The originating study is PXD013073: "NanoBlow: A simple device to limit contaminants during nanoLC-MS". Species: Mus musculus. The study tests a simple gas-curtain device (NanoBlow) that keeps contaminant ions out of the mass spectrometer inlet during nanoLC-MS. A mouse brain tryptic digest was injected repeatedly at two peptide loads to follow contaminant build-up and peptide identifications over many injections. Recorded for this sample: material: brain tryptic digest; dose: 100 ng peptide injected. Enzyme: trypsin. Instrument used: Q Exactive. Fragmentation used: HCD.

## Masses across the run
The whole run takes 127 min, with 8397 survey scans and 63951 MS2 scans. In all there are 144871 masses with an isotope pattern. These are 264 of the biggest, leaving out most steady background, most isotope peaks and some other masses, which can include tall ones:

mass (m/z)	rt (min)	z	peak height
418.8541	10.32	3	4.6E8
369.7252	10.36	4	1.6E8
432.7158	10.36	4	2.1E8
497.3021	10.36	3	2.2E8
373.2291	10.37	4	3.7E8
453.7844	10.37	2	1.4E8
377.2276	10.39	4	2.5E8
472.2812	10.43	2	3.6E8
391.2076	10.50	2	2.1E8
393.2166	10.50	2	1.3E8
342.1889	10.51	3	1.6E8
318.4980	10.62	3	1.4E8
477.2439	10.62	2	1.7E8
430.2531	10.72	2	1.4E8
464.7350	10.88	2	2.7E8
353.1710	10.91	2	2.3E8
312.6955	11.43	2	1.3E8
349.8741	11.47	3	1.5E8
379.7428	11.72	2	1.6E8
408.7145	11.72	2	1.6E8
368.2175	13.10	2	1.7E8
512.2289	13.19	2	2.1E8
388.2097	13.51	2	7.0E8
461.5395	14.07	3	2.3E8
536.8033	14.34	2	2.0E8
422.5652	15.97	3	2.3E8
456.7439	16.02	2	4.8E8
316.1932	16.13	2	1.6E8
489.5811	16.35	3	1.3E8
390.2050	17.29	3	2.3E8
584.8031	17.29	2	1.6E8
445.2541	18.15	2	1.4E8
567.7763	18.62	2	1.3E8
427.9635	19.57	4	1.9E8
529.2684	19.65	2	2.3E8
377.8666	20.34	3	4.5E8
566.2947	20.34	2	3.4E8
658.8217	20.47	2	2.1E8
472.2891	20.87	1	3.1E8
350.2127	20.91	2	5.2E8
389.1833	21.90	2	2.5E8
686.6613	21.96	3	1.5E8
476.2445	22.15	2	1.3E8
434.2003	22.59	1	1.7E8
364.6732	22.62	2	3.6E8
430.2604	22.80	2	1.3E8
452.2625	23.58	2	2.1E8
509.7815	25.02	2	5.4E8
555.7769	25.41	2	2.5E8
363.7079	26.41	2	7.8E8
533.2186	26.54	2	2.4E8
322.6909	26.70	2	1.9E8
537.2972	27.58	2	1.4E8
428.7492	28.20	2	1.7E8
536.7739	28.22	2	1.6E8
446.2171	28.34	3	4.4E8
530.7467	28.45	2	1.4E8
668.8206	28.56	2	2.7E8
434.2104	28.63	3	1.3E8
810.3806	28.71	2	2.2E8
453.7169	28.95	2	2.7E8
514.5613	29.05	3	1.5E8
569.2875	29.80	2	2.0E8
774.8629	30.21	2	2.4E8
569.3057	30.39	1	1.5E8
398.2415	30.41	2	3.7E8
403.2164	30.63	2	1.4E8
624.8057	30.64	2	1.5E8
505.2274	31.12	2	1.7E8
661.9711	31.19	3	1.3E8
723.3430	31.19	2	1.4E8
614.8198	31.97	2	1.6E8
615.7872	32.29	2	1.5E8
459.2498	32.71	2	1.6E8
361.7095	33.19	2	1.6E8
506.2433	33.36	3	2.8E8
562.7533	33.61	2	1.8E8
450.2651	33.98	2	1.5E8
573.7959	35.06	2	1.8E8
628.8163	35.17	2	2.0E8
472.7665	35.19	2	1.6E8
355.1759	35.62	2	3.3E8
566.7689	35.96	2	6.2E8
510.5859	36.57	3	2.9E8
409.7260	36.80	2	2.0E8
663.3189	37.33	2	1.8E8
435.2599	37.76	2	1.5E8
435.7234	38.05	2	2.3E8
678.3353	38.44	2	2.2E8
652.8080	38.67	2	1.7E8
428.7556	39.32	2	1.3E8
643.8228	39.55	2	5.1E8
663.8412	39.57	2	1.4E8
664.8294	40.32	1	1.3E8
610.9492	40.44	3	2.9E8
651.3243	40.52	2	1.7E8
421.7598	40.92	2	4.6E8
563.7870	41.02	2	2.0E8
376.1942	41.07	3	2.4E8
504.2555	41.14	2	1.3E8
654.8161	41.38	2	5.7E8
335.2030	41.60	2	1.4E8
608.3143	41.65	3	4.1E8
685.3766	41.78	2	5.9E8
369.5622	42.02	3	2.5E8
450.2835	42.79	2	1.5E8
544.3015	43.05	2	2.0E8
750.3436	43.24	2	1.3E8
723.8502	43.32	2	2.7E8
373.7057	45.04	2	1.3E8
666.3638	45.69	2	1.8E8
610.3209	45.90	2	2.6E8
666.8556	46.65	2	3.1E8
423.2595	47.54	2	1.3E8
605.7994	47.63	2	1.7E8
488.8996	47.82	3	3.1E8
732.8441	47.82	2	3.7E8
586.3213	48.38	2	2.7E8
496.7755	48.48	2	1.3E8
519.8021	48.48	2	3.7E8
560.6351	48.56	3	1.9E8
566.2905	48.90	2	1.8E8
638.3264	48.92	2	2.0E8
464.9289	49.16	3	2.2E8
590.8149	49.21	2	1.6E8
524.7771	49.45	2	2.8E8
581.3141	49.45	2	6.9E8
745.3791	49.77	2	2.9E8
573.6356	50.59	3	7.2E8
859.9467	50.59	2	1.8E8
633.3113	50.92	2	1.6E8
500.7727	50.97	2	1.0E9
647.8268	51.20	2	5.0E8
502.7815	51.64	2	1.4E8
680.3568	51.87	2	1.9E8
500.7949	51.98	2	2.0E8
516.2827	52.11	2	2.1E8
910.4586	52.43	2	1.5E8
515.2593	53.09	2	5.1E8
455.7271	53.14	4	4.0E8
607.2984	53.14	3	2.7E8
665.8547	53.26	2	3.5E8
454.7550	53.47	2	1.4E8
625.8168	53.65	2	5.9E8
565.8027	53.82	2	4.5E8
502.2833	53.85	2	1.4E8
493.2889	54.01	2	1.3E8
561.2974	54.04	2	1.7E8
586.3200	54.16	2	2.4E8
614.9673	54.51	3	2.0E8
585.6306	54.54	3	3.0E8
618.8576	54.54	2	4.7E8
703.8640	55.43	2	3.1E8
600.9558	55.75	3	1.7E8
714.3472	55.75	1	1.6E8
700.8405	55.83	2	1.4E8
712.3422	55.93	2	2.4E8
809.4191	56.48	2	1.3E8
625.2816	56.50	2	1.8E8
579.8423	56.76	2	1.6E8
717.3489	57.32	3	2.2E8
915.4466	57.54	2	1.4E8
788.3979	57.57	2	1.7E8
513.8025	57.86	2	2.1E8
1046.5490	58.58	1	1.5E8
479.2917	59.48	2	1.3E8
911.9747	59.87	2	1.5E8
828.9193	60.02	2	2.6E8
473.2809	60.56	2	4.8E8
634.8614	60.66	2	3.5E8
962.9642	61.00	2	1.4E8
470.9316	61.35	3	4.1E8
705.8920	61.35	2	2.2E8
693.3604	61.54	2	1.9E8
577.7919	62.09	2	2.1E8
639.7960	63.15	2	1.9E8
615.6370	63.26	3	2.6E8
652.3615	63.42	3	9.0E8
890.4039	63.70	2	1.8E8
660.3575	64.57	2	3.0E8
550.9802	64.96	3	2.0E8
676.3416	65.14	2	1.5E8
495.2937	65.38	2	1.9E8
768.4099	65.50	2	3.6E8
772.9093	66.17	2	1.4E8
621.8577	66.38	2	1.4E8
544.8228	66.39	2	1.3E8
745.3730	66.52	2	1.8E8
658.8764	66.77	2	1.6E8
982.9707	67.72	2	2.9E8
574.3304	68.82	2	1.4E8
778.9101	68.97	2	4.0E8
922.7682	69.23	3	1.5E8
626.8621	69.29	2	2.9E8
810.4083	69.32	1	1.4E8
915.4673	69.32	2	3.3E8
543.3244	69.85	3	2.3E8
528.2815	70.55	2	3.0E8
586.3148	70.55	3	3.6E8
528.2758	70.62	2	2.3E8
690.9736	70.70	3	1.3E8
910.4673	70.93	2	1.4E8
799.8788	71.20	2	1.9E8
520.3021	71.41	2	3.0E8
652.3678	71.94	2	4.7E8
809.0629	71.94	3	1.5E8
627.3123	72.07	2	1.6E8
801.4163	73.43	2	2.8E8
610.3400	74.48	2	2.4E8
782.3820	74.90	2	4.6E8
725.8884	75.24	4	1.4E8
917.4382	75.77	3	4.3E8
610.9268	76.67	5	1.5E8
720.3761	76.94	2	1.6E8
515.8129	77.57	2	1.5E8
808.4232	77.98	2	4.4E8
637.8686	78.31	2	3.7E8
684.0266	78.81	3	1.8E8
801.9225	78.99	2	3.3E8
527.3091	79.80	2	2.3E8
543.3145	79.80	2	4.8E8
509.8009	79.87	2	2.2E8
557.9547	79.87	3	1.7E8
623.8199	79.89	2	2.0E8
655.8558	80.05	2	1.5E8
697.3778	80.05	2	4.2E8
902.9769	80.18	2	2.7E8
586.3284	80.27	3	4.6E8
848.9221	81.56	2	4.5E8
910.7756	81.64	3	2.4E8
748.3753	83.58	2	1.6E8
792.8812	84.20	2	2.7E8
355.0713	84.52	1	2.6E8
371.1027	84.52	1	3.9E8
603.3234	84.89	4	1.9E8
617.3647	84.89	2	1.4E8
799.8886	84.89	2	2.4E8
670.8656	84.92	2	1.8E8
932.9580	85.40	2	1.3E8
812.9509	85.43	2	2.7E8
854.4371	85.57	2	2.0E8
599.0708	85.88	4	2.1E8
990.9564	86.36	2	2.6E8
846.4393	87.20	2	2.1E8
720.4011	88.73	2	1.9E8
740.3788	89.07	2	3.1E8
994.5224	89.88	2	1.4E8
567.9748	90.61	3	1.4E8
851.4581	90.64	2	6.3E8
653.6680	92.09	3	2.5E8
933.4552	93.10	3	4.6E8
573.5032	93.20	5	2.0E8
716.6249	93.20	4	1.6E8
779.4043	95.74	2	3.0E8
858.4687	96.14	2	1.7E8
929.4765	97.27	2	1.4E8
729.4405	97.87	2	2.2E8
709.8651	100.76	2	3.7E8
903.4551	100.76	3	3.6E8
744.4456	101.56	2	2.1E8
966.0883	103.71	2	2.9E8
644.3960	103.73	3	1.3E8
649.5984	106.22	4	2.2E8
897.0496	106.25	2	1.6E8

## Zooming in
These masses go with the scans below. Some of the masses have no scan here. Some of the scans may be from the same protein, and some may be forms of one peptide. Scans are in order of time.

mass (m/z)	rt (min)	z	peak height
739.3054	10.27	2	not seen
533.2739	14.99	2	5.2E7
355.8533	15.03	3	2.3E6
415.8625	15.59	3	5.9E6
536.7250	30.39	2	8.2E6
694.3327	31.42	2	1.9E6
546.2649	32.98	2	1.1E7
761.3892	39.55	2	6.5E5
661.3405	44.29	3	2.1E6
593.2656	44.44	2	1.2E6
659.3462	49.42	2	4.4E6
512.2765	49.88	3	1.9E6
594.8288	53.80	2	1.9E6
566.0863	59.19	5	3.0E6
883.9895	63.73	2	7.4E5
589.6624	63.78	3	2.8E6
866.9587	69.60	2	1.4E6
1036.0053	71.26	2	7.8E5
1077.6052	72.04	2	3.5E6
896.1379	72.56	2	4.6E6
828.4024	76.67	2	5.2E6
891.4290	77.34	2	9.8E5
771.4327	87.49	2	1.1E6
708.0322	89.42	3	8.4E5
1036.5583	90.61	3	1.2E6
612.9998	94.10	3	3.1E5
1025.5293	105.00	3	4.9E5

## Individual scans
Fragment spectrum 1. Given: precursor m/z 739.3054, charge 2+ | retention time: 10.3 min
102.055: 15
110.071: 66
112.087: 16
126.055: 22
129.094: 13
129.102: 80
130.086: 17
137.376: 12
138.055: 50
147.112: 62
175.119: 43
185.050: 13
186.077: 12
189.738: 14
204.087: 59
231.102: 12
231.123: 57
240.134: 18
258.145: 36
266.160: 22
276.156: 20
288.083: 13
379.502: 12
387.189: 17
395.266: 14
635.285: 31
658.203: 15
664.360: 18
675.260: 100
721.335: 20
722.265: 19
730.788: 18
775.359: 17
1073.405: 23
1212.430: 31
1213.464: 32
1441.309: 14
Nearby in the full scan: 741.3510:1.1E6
Rank 1: KHNMC[Carbamidomethyl]GDTEEEK
Confidence: 99%
Protein: Glutathione S-transferase Mu 5 (Gstm5, P48774)
Ion assignments: y1 at 147.112, y2 at 276.156, y5 at 635.285, y10 at 1212.430, y11++ at 675.260, b2 at 266.160, b9 at 1073.405, y1-H2O at 129.102, y1-NH3 at 130.086, y2-H2O at 258.145, y3-H2O at 387.189, precursor-NH3++ at 730.788, immonium E at 102.055, immonium H at 110.071

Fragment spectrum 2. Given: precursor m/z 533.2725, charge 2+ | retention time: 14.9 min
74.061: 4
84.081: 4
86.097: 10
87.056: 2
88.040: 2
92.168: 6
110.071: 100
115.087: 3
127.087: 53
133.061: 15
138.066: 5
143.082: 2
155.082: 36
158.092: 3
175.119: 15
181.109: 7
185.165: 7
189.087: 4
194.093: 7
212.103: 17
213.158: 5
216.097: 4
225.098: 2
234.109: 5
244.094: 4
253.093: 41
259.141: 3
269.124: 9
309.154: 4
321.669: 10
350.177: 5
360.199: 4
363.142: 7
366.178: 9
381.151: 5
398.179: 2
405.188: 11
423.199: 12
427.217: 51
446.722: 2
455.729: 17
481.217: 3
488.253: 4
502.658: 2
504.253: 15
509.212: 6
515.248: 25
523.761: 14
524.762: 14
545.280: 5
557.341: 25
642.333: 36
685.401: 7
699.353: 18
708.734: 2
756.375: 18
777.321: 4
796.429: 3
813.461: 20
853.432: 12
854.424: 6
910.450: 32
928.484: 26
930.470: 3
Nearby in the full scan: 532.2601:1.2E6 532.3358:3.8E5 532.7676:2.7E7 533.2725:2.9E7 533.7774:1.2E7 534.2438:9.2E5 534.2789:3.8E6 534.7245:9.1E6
Rank 1: HDQQPAITR
Confidence: 90%
Protein: Tyrosine-protein phosphatase non-receptor type substrate 1 (Sirpa, P97797)
Ion assignments: y1 at 175.119, y5 at 557.341, y6 at 685.401, y7 at 813.461, y8 at 928.484, b2 at 253.093, b3 at 381.151, b4 at 509.212, y1-NH3 at 158.092, y2-NH3 at 259.141, y7-NH3 at 796.429, b3-H2O at 363.142, a2 at 225.098, a4 at 481.217, precursor-NH3++ at 524.762, immonium T at 74.061, immonium L/I at 86.097, immonium D at 88.040, immonium H at 110.071
Looks chimeric with: GPGPGGPGGAGGAR (2+, m/z 532.76): b2 at 155.082, b3 at 212.103, b4 at 309.154, y4 at 360.199, b5 at 366.178, b6 at 423.199, y7 at 545.280, y8 at 642.333, y9 at 699.353, y10 at 756.375, y11 at 853.432, y12 at 910.450

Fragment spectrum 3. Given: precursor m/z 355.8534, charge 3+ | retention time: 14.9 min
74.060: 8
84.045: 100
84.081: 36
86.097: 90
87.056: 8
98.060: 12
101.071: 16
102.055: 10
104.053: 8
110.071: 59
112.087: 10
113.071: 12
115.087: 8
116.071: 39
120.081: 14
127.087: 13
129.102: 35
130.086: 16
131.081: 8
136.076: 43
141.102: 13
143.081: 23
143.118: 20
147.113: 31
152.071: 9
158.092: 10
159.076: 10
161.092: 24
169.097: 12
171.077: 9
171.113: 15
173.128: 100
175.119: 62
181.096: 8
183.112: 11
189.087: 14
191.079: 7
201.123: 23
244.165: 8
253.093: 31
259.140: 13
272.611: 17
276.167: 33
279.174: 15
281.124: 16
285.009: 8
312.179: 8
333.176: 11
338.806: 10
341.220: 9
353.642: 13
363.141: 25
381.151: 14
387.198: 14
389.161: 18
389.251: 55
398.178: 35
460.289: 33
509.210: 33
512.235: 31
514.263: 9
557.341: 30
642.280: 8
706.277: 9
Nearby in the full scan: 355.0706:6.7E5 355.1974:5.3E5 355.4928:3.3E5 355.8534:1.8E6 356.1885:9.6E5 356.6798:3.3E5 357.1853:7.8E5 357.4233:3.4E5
Same neutral mass as scan 2, in a different charge state and at about the same time. Recurring here: that scan's b2, b3, b4, y1 and y5.
Rank 1: HDQQPAITR
Confidence: 99%
Protein: Tyrosine-protein phosphatase non-receptor type substrate 1 (Sirpa, P97797)
Ion assignments: y1 at 175.119, y2 at 276.167, y3 at 389.251, y4 at 460.289, y5 at 557.341, y5++ at 279.174, b2 at 253.093, b3 at 381.151, b3++ at 191.079, b4 at 509.210, y1-NH3 at 158.092, y2-NH3 at 259.140, b3-H2O at 363.141, immonium T at 74.060, immonium Q-NH3 at 84.045, immonium L/I at 86.097, immonium Q at 101.071, immonium H at 110.071, immonium R-NH3 at 112.087

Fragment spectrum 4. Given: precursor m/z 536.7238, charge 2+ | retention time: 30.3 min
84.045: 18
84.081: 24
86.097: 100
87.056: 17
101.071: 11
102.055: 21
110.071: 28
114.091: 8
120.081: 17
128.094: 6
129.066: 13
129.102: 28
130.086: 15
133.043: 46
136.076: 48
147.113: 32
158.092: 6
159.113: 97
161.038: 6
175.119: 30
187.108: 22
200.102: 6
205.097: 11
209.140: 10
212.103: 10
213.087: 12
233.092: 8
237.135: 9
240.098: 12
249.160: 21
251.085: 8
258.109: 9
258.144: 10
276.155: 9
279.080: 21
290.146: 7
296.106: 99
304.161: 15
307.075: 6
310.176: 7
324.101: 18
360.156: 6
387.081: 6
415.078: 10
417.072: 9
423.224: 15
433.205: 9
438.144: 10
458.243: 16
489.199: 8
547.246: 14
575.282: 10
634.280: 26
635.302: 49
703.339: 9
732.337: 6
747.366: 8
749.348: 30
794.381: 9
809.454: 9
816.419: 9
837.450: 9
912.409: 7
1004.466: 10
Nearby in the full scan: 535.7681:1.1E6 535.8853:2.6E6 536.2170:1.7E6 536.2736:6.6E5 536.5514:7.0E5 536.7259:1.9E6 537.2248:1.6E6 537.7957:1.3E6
Rank 1: C[Carbamidomethyl]YNPDFEK
Confidence: 99%
Protein: Glutathione S-transferase Mu 1 (Gstm1, P10649)
Ion assignments: y1 at 147.113, y2 at 276.155, y3 at 423.224, y5 at 635.302, y6 at 749.348, y7 at 912.409, b2 at 324.101, b3 at 438.144, y1-H2O at 129.102, y1-NH3 at 130.086, y2-H2O at 258.144, a1 at 133.043, a2 at 296.106, int. PDF at 360.156, int. PDFE at 489.199, immonium E-H2O at 84.045, immonium K-NH3 at 84.081, immonium N at 87.056, immonium E at 102.055, immonium F at 120.081, immonium Y at 136.076

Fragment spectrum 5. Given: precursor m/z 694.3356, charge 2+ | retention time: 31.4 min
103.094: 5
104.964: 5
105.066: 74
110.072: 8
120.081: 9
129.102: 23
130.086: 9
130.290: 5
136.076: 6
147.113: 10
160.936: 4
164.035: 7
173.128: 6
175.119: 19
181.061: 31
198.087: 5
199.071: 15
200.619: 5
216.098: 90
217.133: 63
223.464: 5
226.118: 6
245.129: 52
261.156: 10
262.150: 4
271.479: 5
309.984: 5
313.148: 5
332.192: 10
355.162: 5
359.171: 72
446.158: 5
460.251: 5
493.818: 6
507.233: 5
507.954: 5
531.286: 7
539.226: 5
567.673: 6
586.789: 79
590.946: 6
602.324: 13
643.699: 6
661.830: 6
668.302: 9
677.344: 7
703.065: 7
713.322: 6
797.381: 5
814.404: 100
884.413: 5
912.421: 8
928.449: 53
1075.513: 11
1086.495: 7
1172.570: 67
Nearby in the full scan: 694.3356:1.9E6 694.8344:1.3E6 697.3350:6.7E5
Rank 1: SQPFNPDAAQANK
Confidence: 99%
Protein: Rap guanine nucleotide exchange factor 4 (Rapgef4, Q9EQZ6)
Ion assignments: y1 at 147.113, y2 at 261.156, y3 at 332.192, y4 at 460.251, y5 at 531.286, y6 at 602.324, y8 at 814.404, y9 at 928.449, y10 at 1075.513, y11 at 1172.570, y11++ at 586.789, b2 at 216.098, b3 at 313.148, y1-H2O at 129.102, y1-NH3 at 130.086, y8-NH3 at 797.381, b2-H2O at 198.087, b2-NH3 at 199.071, int. PF-CO at 217.133, int. QP at 226.118, int. PF at 245.129, int. PDAA at 355.162, int. PFN at 359.171, immonium F at 120.081

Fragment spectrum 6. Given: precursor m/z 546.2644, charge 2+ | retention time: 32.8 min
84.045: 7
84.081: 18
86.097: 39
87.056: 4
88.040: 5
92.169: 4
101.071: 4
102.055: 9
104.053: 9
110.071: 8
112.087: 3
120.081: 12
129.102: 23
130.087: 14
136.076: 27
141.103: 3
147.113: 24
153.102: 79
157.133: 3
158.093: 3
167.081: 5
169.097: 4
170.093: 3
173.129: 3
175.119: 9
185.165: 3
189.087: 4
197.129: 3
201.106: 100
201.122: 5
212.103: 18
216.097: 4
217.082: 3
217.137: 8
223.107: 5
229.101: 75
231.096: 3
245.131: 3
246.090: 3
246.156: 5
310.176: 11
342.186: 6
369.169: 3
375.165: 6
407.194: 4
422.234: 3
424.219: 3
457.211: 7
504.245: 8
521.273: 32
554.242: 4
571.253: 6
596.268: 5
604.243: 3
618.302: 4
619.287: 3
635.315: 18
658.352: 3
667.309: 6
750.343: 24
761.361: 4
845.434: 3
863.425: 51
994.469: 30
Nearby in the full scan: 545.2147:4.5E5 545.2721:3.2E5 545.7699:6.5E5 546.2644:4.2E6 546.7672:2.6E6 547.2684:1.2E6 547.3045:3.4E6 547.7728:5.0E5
Rank 1: PMIDNPNYK
Confidence: 90%
Protein: Calnexin (Canx, P35564)
Ion assignments: y1 at 147.113, y2 at 310.176, y3 at 424.219, y4 at 521.273, y5 at 635.315, y6 at 750.343, y7 at 863.425, y8 at 994.469, b2 at 229.101, b3 at 342.186, b4 at 457.211, b5 at 571.253, y1-H2O at 129.102, y1-NH3 at 130.087, y3-NH3 at 407.194, y4-NH3 at 504.245, a2 at 201.106, int. NP at 212.103, int. MI-CO at 217.137, int. MI at 245.131, int. PNY at 375.165, immonium K-NH3 at 84.081, immonium L/I at 86.097, immonium N at 87.056, immonium D at 88.040, immonium M at 104.053, immonium Y at 136.076

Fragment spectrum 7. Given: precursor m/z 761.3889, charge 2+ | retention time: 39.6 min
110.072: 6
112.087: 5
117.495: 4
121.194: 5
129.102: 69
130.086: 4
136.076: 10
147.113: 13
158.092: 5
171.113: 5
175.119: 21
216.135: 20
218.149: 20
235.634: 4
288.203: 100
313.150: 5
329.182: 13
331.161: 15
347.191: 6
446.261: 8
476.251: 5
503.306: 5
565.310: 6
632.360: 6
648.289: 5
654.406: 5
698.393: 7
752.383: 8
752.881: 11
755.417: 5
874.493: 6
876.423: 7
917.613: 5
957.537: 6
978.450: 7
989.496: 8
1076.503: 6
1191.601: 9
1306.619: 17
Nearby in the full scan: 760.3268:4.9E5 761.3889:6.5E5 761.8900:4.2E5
Rank 1: SKDTTDELSVVEAK
Confidence: 99%
Protein: Gap junction gamma-3 protein (Gjc3, Q921C1)
Ion assignments: y1 at 147.113, y2 at 218.149, y3 at 347.191, y4 at 446.261, y6 at 632.360, y8 at 874.493, y9 at 989.496, y11 at 1191.601, y12 at 1306.619, b2 at 216.135, b3 at 331.161, b6 at 648.289, b10 at 1076.503, y1-H2O at 129.102, y1-NH3 at 130.086, y3-H2O at 329.182, b3-H2O at 313.150, precursor-H2O++ at 752.383, precursor-NH3++ at 752.881

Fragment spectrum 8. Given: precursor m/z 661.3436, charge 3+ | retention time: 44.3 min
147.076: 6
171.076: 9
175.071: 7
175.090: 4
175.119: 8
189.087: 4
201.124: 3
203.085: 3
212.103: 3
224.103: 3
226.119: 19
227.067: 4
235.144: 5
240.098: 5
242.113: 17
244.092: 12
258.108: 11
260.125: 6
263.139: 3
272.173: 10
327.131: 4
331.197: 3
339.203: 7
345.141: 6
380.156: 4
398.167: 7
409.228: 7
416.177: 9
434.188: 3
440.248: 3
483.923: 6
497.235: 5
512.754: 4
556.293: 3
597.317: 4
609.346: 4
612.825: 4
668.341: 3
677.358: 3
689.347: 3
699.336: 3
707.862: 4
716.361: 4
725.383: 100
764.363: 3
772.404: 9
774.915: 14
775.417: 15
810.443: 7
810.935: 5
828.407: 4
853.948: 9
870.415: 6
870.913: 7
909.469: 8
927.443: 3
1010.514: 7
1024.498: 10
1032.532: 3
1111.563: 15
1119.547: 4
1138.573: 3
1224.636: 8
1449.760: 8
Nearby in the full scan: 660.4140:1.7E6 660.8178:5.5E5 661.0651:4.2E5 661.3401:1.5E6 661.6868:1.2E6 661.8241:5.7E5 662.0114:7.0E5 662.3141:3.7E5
Rank 1: SSTSAVPQITTHYTVHPR
Confidence: 99%
Protein: Electron transfer flavoprotein-ubiquinone oxidoreductase, mitochondrial (Etfdh, Q921G7)
Ion assignments: y1 at 175.119, y2 at 272.173, y3 at 409.228, y5 at 609.346, y6 at 772.404, y7 at 909.469, y8 at 1010.514, y9 at 1111.563, y9++ at 556.293, y10 at 1224.636, y10++ at 612.825, y12 at 1449.760, y12++ at 725.383, y13++ at 774.915, y14++ at 810.443, y15++ at 853.948, b2 at 175.071, b5 at 434.188, y11-NH3++ at 668.341, b3-H2O at 258.108, b4-H2O at 345.141, b5-H2O at 416.177, a2 at 147.076, int. ST-H2O at 171.076, int. ST at 189.087, int. TV at 201.124, int. PQ at 226.119, int. TSA-H2O at 242.113, int. TSA at 260.125, int. PQI at 339.203, int. PQIT at 440.248, y13++ iso1 at 775.417

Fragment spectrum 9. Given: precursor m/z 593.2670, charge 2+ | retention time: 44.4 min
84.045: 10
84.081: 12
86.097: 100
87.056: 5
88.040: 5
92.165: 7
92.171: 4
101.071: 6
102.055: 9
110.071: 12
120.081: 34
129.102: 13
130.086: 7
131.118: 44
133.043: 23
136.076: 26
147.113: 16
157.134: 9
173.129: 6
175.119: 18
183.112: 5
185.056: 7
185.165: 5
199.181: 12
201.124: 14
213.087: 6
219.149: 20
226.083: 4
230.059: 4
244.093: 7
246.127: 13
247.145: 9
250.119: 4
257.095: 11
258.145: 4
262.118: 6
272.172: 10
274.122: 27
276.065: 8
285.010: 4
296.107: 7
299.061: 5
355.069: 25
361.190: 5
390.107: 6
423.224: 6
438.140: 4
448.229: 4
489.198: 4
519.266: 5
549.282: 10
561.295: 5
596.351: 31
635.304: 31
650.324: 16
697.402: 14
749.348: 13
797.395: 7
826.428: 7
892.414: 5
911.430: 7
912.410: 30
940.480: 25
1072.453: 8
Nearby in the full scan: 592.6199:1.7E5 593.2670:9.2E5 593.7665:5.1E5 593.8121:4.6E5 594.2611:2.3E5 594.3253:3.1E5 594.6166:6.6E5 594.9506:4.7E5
Against scan 4, the neutral mass is about 113.09 Da heavier. Shared peaks include scan 4's y1, y3, y5, y6 and y7.
Rank 1: LC[Carbamidomethyl]YNPDFEK
Confidence: 99%
Protein: Glutathione S-transferase Mu 1 (Gstm1, P10649)
Ion assignments: y1 at 147.113, y3 at 423.224, y5 at 635.304, y6 at 749.348, y7 at 912.410, b2 at 274.122, y1-H2O at 129.102, y1-NH3 at 130.086, y2-H2O at 258.145, a2 at 246.127, int. PDFE at 489.198, immonium E-H2O at 84.045, immonium K-NH3 at 84.081, immonium L/I at 86.097, immonium N at 87.056, immonium D at 88.040, immonium E at 102.055, immonium F at 120.081, immonium C(cam) at 133.043, immonium Y at 136.076
Looks chimeric with: VFNETPINPR (2+, m/z 593.82): y1 at 175.119, b2 at 247.145, y2 at 272.172, b3 at 361.190, y5 at 596.351, y6 at 697.402, y8 at 940.480

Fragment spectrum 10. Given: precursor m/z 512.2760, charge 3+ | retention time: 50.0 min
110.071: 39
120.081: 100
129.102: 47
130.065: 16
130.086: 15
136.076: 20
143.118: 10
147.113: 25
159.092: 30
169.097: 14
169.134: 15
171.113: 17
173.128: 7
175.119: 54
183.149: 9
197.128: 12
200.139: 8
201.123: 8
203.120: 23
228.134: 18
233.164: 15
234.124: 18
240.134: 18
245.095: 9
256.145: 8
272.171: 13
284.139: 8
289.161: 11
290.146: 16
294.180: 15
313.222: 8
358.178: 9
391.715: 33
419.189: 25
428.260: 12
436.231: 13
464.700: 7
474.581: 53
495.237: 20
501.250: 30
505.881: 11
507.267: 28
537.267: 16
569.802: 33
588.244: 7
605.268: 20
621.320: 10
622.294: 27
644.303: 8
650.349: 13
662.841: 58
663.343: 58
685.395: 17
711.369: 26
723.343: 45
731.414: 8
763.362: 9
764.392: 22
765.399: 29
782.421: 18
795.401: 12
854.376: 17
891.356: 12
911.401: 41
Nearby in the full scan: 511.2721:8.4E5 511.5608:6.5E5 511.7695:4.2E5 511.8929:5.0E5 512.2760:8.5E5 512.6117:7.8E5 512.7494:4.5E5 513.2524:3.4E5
Rank 1: LPWIRPQPGEGER
Confidence: 90%
Protein: Acyl-coenzyme A thioesterase 11 (Acot11, Q8VHQ9)
Ion assignments: y1 at 175.119, y6 at 644.303, y10++ at 569.802, y11++ at 662.841, y12++ at 711.369, y12+++ at 474.581, a2 at 183.149, immonium W at 159.092, y11++ iso1 at 663.343

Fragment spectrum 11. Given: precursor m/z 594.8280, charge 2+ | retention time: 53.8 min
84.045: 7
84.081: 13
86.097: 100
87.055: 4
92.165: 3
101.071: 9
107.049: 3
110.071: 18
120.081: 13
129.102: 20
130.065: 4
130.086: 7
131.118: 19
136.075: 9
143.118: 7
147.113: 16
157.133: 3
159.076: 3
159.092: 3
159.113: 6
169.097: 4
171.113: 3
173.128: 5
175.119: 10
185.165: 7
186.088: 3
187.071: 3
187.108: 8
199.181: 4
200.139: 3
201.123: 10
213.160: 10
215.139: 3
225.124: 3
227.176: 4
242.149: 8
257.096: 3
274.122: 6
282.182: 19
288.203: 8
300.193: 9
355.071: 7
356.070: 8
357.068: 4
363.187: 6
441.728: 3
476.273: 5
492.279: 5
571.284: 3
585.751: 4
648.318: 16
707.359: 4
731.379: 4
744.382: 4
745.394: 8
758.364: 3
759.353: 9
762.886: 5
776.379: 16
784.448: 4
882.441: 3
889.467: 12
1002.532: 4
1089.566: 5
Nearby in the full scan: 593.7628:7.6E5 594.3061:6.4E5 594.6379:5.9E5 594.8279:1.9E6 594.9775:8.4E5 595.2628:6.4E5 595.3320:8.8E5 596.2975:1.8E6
Rank 1: VSLLQGDLSEK
Confidence: 99%
Protein: ELKS/Rab6-interacting/CAST family member 1 (Erc1, Q99MI1)
Ion assignments: y1 at 147.113, y3 at 363.187, y4 at 476.273, y6 at 648.318, y7 at 776.379, y8 at 889.467, y9 at 1002.532, y10 at 1089.566, b2 at 187.108, b3 at 300.193, y1-H2O at 129.102, y1-NH3 at 130.086, y7-H2O at 758.364, y7-NH3 at 759.353, b2-H2O at 169.097, b3-H2O at 282.182, a2 at 159.113, int. SL-CO at 173.128, int. QG at 186.088, int. LL-CO at 199.181, int. SL at 201.123, int. LL at 227.176, int. LQ at 242.149, immonium E-H2O at 84.045, immonium K-NH3 at 84.081, immonium L/I at 86.097, immonium Q at 101.071

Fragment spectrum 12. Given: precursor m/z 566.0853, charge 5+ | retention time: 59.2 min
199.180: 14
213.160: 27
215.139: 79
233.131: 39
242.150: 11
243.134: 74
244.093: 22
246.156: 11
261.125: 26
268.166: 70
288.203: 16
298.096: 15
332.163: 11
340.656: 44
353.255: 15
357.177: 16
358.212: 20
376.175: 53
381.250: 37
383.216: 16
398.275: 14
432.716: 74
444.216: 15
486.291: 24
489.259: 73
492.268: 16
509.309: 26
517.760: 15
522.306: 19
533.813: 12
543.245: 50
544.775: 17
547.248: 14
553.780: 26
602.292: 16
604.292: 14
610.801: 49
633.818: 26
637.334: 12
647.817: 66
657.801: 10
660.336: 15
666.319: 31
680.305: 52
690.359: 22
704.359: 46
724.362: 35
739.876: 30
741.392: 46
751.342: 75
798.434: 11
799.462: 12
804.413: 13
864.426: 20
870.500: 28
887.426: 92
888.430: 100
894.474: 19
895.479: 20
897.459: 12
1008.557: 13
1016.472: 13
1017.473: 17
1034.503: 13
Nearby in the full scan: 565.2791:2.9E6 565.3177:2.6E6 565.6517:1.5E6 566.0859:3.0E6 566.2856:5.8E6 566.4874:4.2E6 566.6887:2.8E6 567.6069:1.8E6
Rank 1: PAVLQVEC[Carbamidomethyl]HPYLAQNELIAHC[Carbamidomethyl]HAR
Confidence: 99%
Protein: Aldo-keto reductase family 1 member A1 (Akr1a1, Q9JII6)
Ion assignments: y2 at 246.156, y3 at 383.216, y4 at 543.245, y5 at 680.305, y5++ at 340.656, y6 at 751.342, y6++ at 376.175, y7 at 864.426, y7++ at 432.716, y8++ at 489.259, y9++ at 553.780, y10++ at 610.801, b3 at 268.166, b4 at 381.250, b5 at 509.309, b9 at 1034.503, b9++ at 517.760, b11++ at 647.817, b12++ at 704.359, b13++ at 739.876, y9-H2O++ at 544.775, y10-NH3++ at 602.292, y11-NH3++ at 666.319, y15-NH3++ at 888.430, a4 at 353.255, int. VL at 213.160, int. EL-CO at 215.139, int. LQ at 242.150, int. EL at 243.134, int. NE at 244.093, int. PY at 261.125, int. C[Carbamidomethyl]H at 298.096, int. QVE at 357.177

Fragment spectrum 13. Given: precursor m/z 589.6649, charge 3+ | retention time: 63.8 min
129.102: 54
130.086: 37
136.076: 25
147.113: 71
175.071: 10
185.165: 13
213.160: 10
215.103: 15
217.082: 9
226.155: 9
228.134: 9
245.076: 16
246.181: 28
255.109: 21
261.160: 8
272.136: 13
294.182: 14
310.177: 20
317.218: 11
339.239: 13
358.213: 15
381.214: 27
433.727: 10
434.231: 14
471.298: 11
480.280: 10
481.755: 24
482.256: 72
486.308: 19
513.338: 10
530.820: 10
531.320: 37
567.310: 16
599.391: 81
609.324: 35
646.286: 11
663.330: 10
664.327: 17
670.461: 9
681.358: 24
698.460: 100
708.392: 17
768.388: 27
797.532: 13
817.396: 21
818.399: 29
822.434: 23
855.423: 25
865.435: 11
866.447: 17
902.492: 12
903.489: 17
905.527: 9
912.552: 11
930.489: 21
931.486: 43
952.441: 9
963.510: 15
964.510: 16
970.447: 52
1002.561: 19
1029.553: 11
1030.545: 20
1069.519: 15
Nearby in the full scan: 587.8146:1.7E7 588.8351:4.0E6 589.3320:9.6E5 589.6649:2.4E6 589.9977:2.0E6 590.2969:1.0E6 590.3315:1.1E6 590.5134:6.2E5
Rank 1: KPLFIVVDSSNSVAYK
Confidence: 99%
Protein: Protein SCAI (Scai, Q8C8N2)
Ion assignments: y1 at 147.113, y2 at 310.177, y3 at 381.214, y4 at 480.280, y5 at 567.310, y6 at 681.358, y7 at 768.388, y8 at 855.423, y9 at 970.447, y10 at 1069.519, b2 at 226.155, b3 at 339.239, b4 at 486.308, b5 at 599.391, b6 at 698.460, b7 at 797.532, b8 at 912.552, y1-H2O at 129.102, y1-NH3 at 130.086, y6-NH3 at 664.327, y9-H2O at 952.441, a6 at 670.461, int. SS at 175.071, int. IV-CO at 185.165, int. IV at 213.160, int. VD at 215.103, int. LF at 261.160, int. PLF at 358.213, int. PLFI at 471.298, immonium Y at 136.076

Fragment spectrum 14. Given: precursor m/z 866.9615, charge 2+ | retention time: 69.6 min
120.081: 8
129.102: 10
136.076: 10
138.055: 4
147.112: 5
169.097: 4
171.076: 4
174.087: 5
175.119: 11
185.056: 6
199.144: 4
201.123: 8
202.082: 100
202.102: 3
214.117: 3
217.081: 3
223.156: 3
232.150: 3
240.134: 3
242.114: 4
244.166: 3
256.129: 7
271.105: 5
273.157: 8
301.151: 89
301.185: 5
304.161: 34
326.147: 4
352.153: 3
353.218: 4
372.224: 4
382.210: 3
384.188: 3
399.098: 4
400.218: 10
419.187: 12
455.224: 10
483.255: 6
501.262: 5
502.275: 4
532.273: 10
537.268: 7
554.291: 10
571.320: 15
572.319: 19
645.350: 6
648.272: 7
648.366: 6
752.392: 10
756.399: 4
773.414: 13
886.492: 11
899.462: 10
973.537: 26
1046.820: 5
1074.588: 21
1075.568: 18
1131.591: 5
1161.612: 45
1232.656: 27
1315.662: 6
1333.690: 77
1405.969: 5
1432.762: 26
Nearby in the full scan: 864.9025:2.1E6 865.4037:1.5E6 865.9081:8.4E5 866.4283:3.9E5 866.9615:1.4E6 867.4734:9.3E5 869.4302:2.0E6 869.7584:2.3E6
Rank 1: SNVVTASTSIQLLDER
Confidence: 99%
Protein: Voltage-dependent calcium channel subunit alpha-2/delta-3 (Cacna2d3, Q9Z1L5)
Ion assignments: y1 at 175.119, y2 at 304.161, y3 at 419.187, y4 at 532.273, y5 at 645.350, y6 at 773.414, y7 at 886.492, y8 at 973.537, y9 at 1074.588, y10 at 1161.612, y11 at 1232.656, y12 at 1333.690, y13 at 1432.762, b2 at 202.082, b3 at 301.151, b4 at 400.218, b5 at 501.262, b2-NH3 at 185.056, b4-H2O at 382.210, b5-H2O at 483.255, b6-H2O at 554.291, a2 at 174.087, a3 at 273.157, a4 at 372.224, int. VV at 199.144, int. VT at 201.123, int. NV at 214.117

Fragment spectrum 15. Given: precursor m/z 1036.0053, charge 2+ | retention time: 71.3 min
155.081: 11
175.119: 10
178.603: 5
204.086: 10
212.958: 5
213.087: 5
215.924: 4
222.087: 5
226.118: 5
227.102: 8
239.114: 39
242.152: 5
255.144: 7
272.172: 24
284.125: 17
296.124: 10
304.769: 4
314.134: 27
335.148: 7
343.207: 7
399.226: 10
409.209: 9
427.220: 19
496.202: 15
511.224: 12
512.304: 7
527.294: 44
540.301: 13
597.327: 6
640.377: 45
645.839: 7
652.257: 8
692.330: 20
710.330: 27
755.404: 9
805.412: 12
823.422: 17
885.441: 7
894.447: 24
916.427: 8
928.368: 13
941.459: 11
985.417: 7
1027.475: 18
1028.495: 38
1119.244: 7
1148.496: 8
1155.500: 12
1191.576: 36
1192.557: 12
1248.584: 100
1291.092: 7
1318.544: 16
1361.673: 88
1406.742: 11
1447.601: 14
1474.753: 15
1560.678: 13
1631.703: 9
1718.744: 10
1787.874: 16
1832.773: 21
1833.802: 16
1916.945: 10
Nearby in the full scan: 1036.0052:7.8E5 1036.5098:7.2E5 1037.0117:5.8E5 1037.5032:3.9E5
Rank 1: GPEPDTIIGYSGEDLPSAPR
Confidence: 99%
Protein: Neurofascin (Nfasc, Q810U3)
Ion assignments: y1 at 175.119, y2 at 272.172, y3 at 343.207, y5 at 527.294, y6 at 640.377, y7 at 755.404, y9 at 941.459, y10 at 1028.495, y11 at 1191.576, y12 at 1248.584, y13 at 1361.673, y14 at 1474.753, y17 at 1787.874, y17++ at 894.447, y18 at 1916.945, b2 at 155.081, b3 at 284.125, b5 at 496.202, b7 at 710.330, b8 at 823.422, y2-NH3 at 255.144, y17-H2O++ at 885.441, b7-H2O at 692.330, b8-H2O at 805.412, precursor-NH3++ at 1027.475, int. PD at 213.087, int. PE at 227.102, int. PDT-H2O at 296.124, int. PDT at 314.134, int. PDTI at 427.220, int. PDTII at 540.301, int. PDTIIG at 597.327

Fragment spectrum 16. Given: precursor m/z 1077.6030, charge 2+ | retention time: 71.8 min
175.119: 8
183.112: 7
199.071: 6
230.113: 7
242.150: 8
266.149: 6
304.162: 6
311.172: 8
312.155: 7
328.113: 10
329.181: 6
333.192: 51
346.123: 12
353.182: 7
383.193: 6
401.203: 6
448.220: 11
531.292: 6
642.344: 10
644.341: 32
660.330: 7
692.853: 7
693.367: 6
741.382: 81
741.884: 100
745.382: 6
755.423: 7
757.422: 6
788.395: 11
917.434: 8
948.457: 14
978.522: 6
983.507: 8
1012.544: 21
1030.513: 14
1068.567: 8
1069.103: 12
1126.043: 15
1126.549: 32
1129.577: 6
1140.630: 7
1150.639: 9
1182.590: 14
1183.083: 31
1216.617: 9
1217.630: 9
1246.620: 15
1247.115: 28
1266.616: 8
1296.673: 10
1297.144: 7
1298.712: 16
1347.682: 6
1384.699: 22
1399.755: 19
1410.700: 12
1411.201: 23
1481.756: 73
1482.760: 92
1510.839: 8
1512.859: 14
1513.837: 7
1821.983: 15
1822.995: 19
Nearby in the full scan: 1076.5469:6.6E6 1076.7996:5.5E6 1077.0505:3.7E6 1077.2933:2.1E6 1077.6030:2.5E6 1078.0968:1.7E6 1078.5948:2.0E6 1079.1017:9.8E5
Rank 1: VVDSLQLTGTKPVATPVDWK
Confidence: 99%
Protein: Peroxiredoxin-6 (Prdx6, O08709)
Ion assignments: y2 at 333.192, y3 at 448.220, y5 at 644.341, y6 at 745.382, y9 at 1012.544, y10 at 1140.630, y12 at 1298.712, y13 at 1399.755, y14 at 1512.859, y18++ at 978.522, b4 at 401.203, b6 at 642.344, b7 at 755.423, b15 at 1510.839, b18 at 1821.983, y17-H2O at 1822.995, b4-H2O at 383.193, int. SLQ-H2O at 311.172, int. PVD at 312.155, int. SLQ at 329.181

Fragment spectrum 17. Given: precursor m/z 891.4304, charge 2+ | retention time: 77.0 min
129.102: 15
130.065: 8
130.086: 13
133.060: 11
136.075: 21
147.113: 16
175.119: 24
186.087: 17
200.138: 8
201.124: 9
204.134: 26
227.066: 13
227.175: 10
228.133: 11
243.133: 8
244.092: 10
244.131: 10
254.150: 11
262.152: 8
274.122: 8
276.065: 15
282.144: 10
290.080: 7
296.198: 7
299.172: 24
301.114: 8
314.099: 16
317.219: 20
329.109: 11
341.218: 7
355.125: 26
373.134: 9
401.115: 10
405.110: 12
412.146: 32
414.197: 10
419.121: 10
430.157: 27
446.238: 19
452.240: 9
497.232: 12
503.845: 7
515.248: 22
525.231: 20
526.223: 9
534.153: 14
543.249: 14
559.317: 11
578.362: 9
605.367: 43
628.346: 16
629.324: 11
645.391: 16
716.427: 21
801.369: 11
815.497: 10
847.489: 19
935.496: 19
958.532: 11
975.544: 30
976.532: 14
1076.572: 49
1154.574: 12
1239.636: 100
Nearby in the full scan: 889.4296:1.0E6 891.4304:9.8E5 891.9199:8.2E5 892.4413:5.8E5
Rank 1: EDQGIYTC[Carbamidomethyl]VATNILGK
Confidence: 90%
Protein: Neurofascin (Nfasc, Q810U3)
Ion assignments: y1 at 147.113, y2 at 204.134, y3 at 317.219, y6 at 645.391, y7 at 716.427, y8 at 815.497, y10 at 1076.572, y11 at 1239.636, b3 at 373.134, b4 at 430.157, y1-H2O at 129.102, y1-NH3 at 130.086, b2-H2O at 227.066, b3-H2O at 355.125, b4-H2O at 412.146, b5-H2O at 525.231, int. QG at 186.087, int. NI-CO at 200.138, int. IL at 227.175, int. NI at 228.133, int. DQ at 244.092, int. QGI at 299.172, int. DQG at 301.114, int. NIL at 341.218, int. DQGI at 414.197, immonium Y at 136.075
Looks chimeric with: DC[Carbamidomethyl]EEC[Carbamidomethyl]IQLEPTFIK (2+, m/z 891.41): b2 at 276.065, b3 at 405.110, b4 at 534.153, y5 at 605.367, y7 at 847.489, y8 at 975.544

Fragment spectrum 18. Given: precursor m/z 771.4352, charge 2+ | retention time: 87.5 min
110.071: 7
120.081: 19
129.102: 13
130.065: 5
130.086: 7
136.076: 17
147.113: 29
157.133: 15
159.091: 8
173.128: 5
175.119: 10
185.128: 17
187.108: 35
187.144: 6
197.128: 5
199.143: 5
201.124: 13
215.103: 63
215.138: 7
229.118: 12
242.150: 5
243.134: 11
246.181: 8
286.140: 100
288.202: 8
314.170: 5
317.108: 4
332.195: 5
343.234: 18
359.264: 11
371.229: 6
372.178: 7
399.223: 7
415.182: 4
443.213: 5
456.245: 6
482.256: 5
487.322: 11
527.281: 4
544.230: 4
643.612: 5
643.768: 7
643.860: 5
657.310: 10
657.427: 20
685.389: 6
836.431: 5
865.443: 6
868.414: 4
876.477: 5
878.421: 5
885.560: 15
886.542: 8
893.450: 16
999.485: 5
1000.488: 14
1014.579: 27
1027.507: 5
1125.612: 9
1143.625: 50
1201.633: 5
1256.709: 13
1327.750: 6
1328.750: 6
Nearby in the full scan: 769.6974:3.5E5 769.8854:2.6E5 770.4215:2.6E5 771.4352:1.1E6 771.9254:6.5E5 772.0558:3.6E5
Rank 1: DVAIEEIDGLQLVK
Confidence: 90%
Protein: Voltage-dependent calcium channel subunit alpha-2/delta-3 (Cacna2d3, Q9Z1L5)
Ion assignments: y1 at 147.113, y2 at 246.181, y3 at 359.264, y4 at 487.322, y6 at 657.427, y9 at 1014.579, y10 at 1143.625, y11 at 1256.709, y12 at 1327.750, b2 at 215.103, b3 at 286.140, b4 at 399.223, b6 at 657.310, y1-H2O at 129.102, y1-NH3 at 130.086, y10-H2O at 1125.612, a2 at 187.108, a4 at 371.229, int. AI-CO at 157.133, int. AI at 185.128, int. ID-CO at 201.124, int. IE-CO at 215.138, int. ID at 229.118, int. LQ at 242.150, int. IE at 243.134, int. AIE at 314.170, int. IEE at 372.178, int. EIDG at 415.182, int. AIEE at 443.213, y12 iso1 at 1328.750

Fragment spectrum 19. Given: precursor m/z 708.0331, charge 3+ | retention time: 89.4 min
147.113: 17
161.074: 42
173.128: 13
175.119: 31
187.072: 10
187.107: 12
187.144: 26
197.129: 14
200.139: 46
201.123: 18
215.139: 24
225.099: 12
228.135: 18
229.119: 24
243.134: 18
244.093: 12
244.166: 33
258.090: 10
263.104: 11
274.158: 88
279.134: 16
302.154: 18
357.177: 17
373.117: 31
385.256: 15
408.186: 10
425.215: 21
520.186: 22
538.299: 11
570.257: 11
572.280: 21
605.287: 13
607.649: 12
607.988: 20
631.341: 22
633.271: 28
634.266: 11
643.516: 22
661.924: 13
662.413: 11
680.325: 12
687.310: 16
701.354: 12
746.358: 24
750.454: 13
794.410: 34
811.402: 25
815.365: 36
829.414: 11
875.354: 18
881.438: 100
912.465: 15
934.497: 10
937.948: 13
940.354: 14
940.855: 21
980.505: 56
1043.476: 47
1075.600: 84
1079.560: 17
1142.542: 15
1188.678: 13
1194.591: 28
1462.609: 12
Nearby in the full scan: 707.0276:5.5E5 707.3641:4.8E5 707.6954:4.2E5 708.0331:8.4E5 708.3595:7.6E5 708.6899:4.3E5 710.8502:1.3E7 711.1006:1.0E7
Rank 1: HSSIFDQLDVVSYEEVVR
Confidence: 90%
Protein: 55 kDa erythrocyte membrane protein (Mpp1, P70290)
Ion assignments: y1 at 175.119, y5 at 631.341, y6 at 794.410, y7 at 881.438, y8 at 980.505, y9 at 1079.560, y10 at 1194.591, b2 at 225.099, b4 at 425.215, b5 at 572.280, b6 at 687.310, b7 at 815.365, b7++ at 408.186, b9 at 1043.476, b10 at 1142.542, b13++ at 746.358, int. DQL at 357.177

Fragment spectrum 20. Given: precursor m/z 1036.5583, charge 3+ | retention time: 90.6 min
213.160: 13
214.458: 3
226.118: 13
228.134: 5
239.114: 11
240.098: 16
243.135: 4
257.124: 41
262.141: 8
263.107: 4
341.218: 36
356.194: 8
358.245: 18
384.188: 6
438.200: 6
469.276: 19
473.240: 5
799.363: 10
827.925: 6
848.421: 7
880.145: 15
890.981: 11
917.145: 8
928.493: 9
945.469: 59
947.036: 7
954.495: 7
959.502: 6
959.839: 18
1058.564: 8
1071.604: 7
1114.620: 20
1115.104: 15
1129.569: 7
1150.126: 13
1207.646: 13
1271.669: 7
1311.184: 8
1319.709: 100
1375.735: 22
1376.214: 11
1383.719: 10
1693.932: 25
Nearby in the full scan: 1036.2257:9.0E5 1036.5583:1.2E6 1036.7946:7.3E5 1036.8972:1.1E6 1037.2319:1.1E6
Rank 1: LVQQPQN[Deamidated]ASTFINRPALGILPPENFVDK
Confidence: 25%
Runners-up: LVQQPQNASTFINRPALGILPPENFVDK as its M+1 isotope (confidence 10%)
Protein: 4-aminobutyrate aminotransferase, mitochondrial (Abat, P61922), if the peptide is right
Ion assignments (best match): y2 at 262.141, y7 at 848.421, y8 at 945.469, y8++ at 473.240, y9 at 1058.564, y17++ at 947.036, y20++ at 1114.620, y21++ at 1150.126, y22++ at 1207.646, y23++ at 1271.669, b2 at 213.160, b3 at 341.218, b4 at 469.276, y24-H2O++ at 1311.184, y25-NH3++ at 1375.735, int. VQQ at 356.194, int. PPEN at 438.200

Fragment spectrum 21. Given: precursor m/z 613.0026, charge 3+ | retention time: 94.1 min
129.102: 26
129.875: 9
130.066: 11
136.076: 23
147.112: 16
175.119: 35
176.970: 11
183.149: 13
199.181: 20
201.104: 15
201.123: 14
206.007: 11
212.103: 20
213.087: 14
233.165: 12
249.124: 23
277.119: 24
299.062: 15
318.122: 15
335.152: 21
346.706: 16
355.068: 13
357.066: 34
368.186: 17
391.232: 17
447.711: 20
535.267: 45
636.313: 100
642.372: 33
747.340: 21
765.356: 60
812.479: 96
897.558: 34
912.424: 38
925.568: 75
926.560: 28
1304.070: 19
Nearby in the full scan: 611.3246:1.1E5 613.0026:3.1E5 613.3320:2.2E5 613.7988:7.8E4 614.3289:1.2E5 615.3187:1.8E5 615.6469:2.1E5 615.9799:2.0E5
Rank 1: RPLQFLGLFETSLC[Carbamidomethyl]R
Confidence: 99%
Protein: Protein zer-1 homolog (Zer1, Q80ZJ6)
Ion assignments: y1 at 175.119, y2 at 335.152, y4 at 535.267, y5 at 636.313, y6 at 765.356, y7 at 912.424, b5 at 642.372, b7 at 812.479, b8 at 925.568, y2-NH3 at 318.122, y6-H2O at 747.340, y7-H2O++ at 447.711, int. SL at 201.123, int. FE-CO at 249.124, int. FE at 277.119

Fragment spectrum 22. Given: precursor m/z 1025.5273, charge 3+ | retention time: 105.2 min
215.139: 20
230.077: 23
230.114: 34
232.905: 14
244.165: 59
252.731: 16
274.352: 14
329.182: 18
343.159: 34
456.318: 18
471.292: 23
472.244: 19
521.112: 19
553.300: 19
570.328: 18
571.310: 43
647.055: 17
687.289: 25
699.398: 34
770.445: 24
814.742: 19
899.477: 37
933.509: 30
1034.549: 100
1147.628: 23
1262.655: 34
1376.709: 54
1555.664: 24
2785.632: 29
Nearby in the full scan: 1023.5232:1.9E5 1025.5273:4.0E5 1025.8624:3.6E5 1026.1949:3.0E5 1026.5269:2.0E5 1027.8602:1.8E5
Rank 1: EITQVQSLIQDTNDINDITYADLNLPK
Confidence: 90%
Protein: Tyrosine-protein phosphatase non-receptor type substrate 1 (Sirpa, P97797)
Ion assignments: y2 at 244.165, y4 at 471.292, y6 at 699.398, y7 at 770.445, y8 at 933.509, y9 at 1034.549, y10 at 1147.628, y11 at 1262.655, y12 at 1376.709, b4 at 472.244, b5 at 571.310, b8 at 899.477, b5-H2O at 553.300, a2 at 215.139, int. ND at 230.077, int. TQ at 230.114, int. TQV at 329.182, int. NDI at 343.159

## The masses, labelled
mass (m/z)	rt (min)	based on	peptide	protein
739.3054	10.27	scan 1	KHNMC[Carbamidomethyl]GDTEEEK	Gstm5
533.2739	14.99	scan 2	HDQQPAITR	Sirpa
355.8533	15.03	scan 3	HDQQPAITR	Sirpa
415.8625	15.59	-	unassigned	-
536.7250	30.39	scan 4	C[Carbamidomethyl]YNPDFEK	Gstm1
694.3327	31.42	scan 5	SQPFNPDAAQANK	Rapgef4
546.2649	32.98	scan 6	PMIDNPNYK	Canx
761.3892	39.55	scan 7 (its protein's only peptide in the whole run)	SKDTTDELSVVEAK	Gjc3 (rests on one peptide)
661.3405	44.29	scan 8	SSTSAVPQITTHYTVHPR	Etfdh
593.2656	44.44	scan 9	LC[Carbamidomethyl]YNPDFEK	Gstm1
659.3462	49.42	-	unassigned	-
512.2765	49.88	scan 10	LPWIRPQPGEGER	Acot11
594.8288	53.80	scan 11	VSLLQGDLSEK	Erc1
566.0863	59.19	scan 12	PAVLQVEC[Carbamidomethyl]HPYLAQNELIAHC[Carbamidomethyl]HAR	Akr1a1
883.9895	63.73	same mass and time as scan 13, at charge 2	KPLFIVVDSSNSVAYK	Scai
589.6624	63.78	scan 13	KPLFIVVDSSNSVAYK	Scai
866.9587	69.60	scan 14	SNVVTASTSIQLLDER	Cacna2d3
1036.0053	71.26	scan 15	GPEPDTIIGYSGEDLPSAPR	Nfasc
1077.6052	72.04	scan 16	VVDSLQLTGTKPVATPVDWK	Prdx6
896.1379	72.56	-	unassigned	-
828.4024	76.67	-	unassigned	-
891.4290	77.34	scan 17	EDQGIYTC[Carbamidomethyl]VATNILGK	Nfasc
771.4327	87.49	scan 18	DVAIEEIDGLQLVK	Cacna2d3
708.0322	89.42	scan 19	HSSIFDQLDVVSYEEVVR	Mpp1
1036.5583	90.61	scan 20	LVQQPQN[Deamidated]ASTFINRPALGILPPENFVDK (only a guess)	Abat, if the peptide is right
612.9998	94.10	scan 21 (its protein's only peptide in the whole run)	RPLQFLGLFETSLC[Carbamidomethyl]R	Zer1 (rests on one peptide)
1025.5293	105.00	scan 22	EITQVQSLIQDTNDINDITYADLNLPK	Sirpa

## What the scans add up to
- Scans 2, 3 and 22: 2 peptides of Tyrosine-protein phosphatase non-receptor type substrate 1 (Sirpa, P97797). These scans cover residues 336-344 and 421-447 of its 513 residues.
- Scans 4 and 9: 2 peptides of Glutathione S-transferase Mu 1 (Gstm1, P10649). These scans cover residues 114-122 of its 218 residues.
- Scans 14 and 18: 2 peptides of Voltage-dependent calcium channel subunit alpha-2/delta-3 (Cacna2d3, Q9Z1L5). These scans cover residues 76-89 and 795-810 of its 1091 residues.
- Scans 15 and 17: 2 peptides of Neurofascin (Nfasc, Q810U3). These scans cover residues 494-509 and 810-829 of its 1240 residues.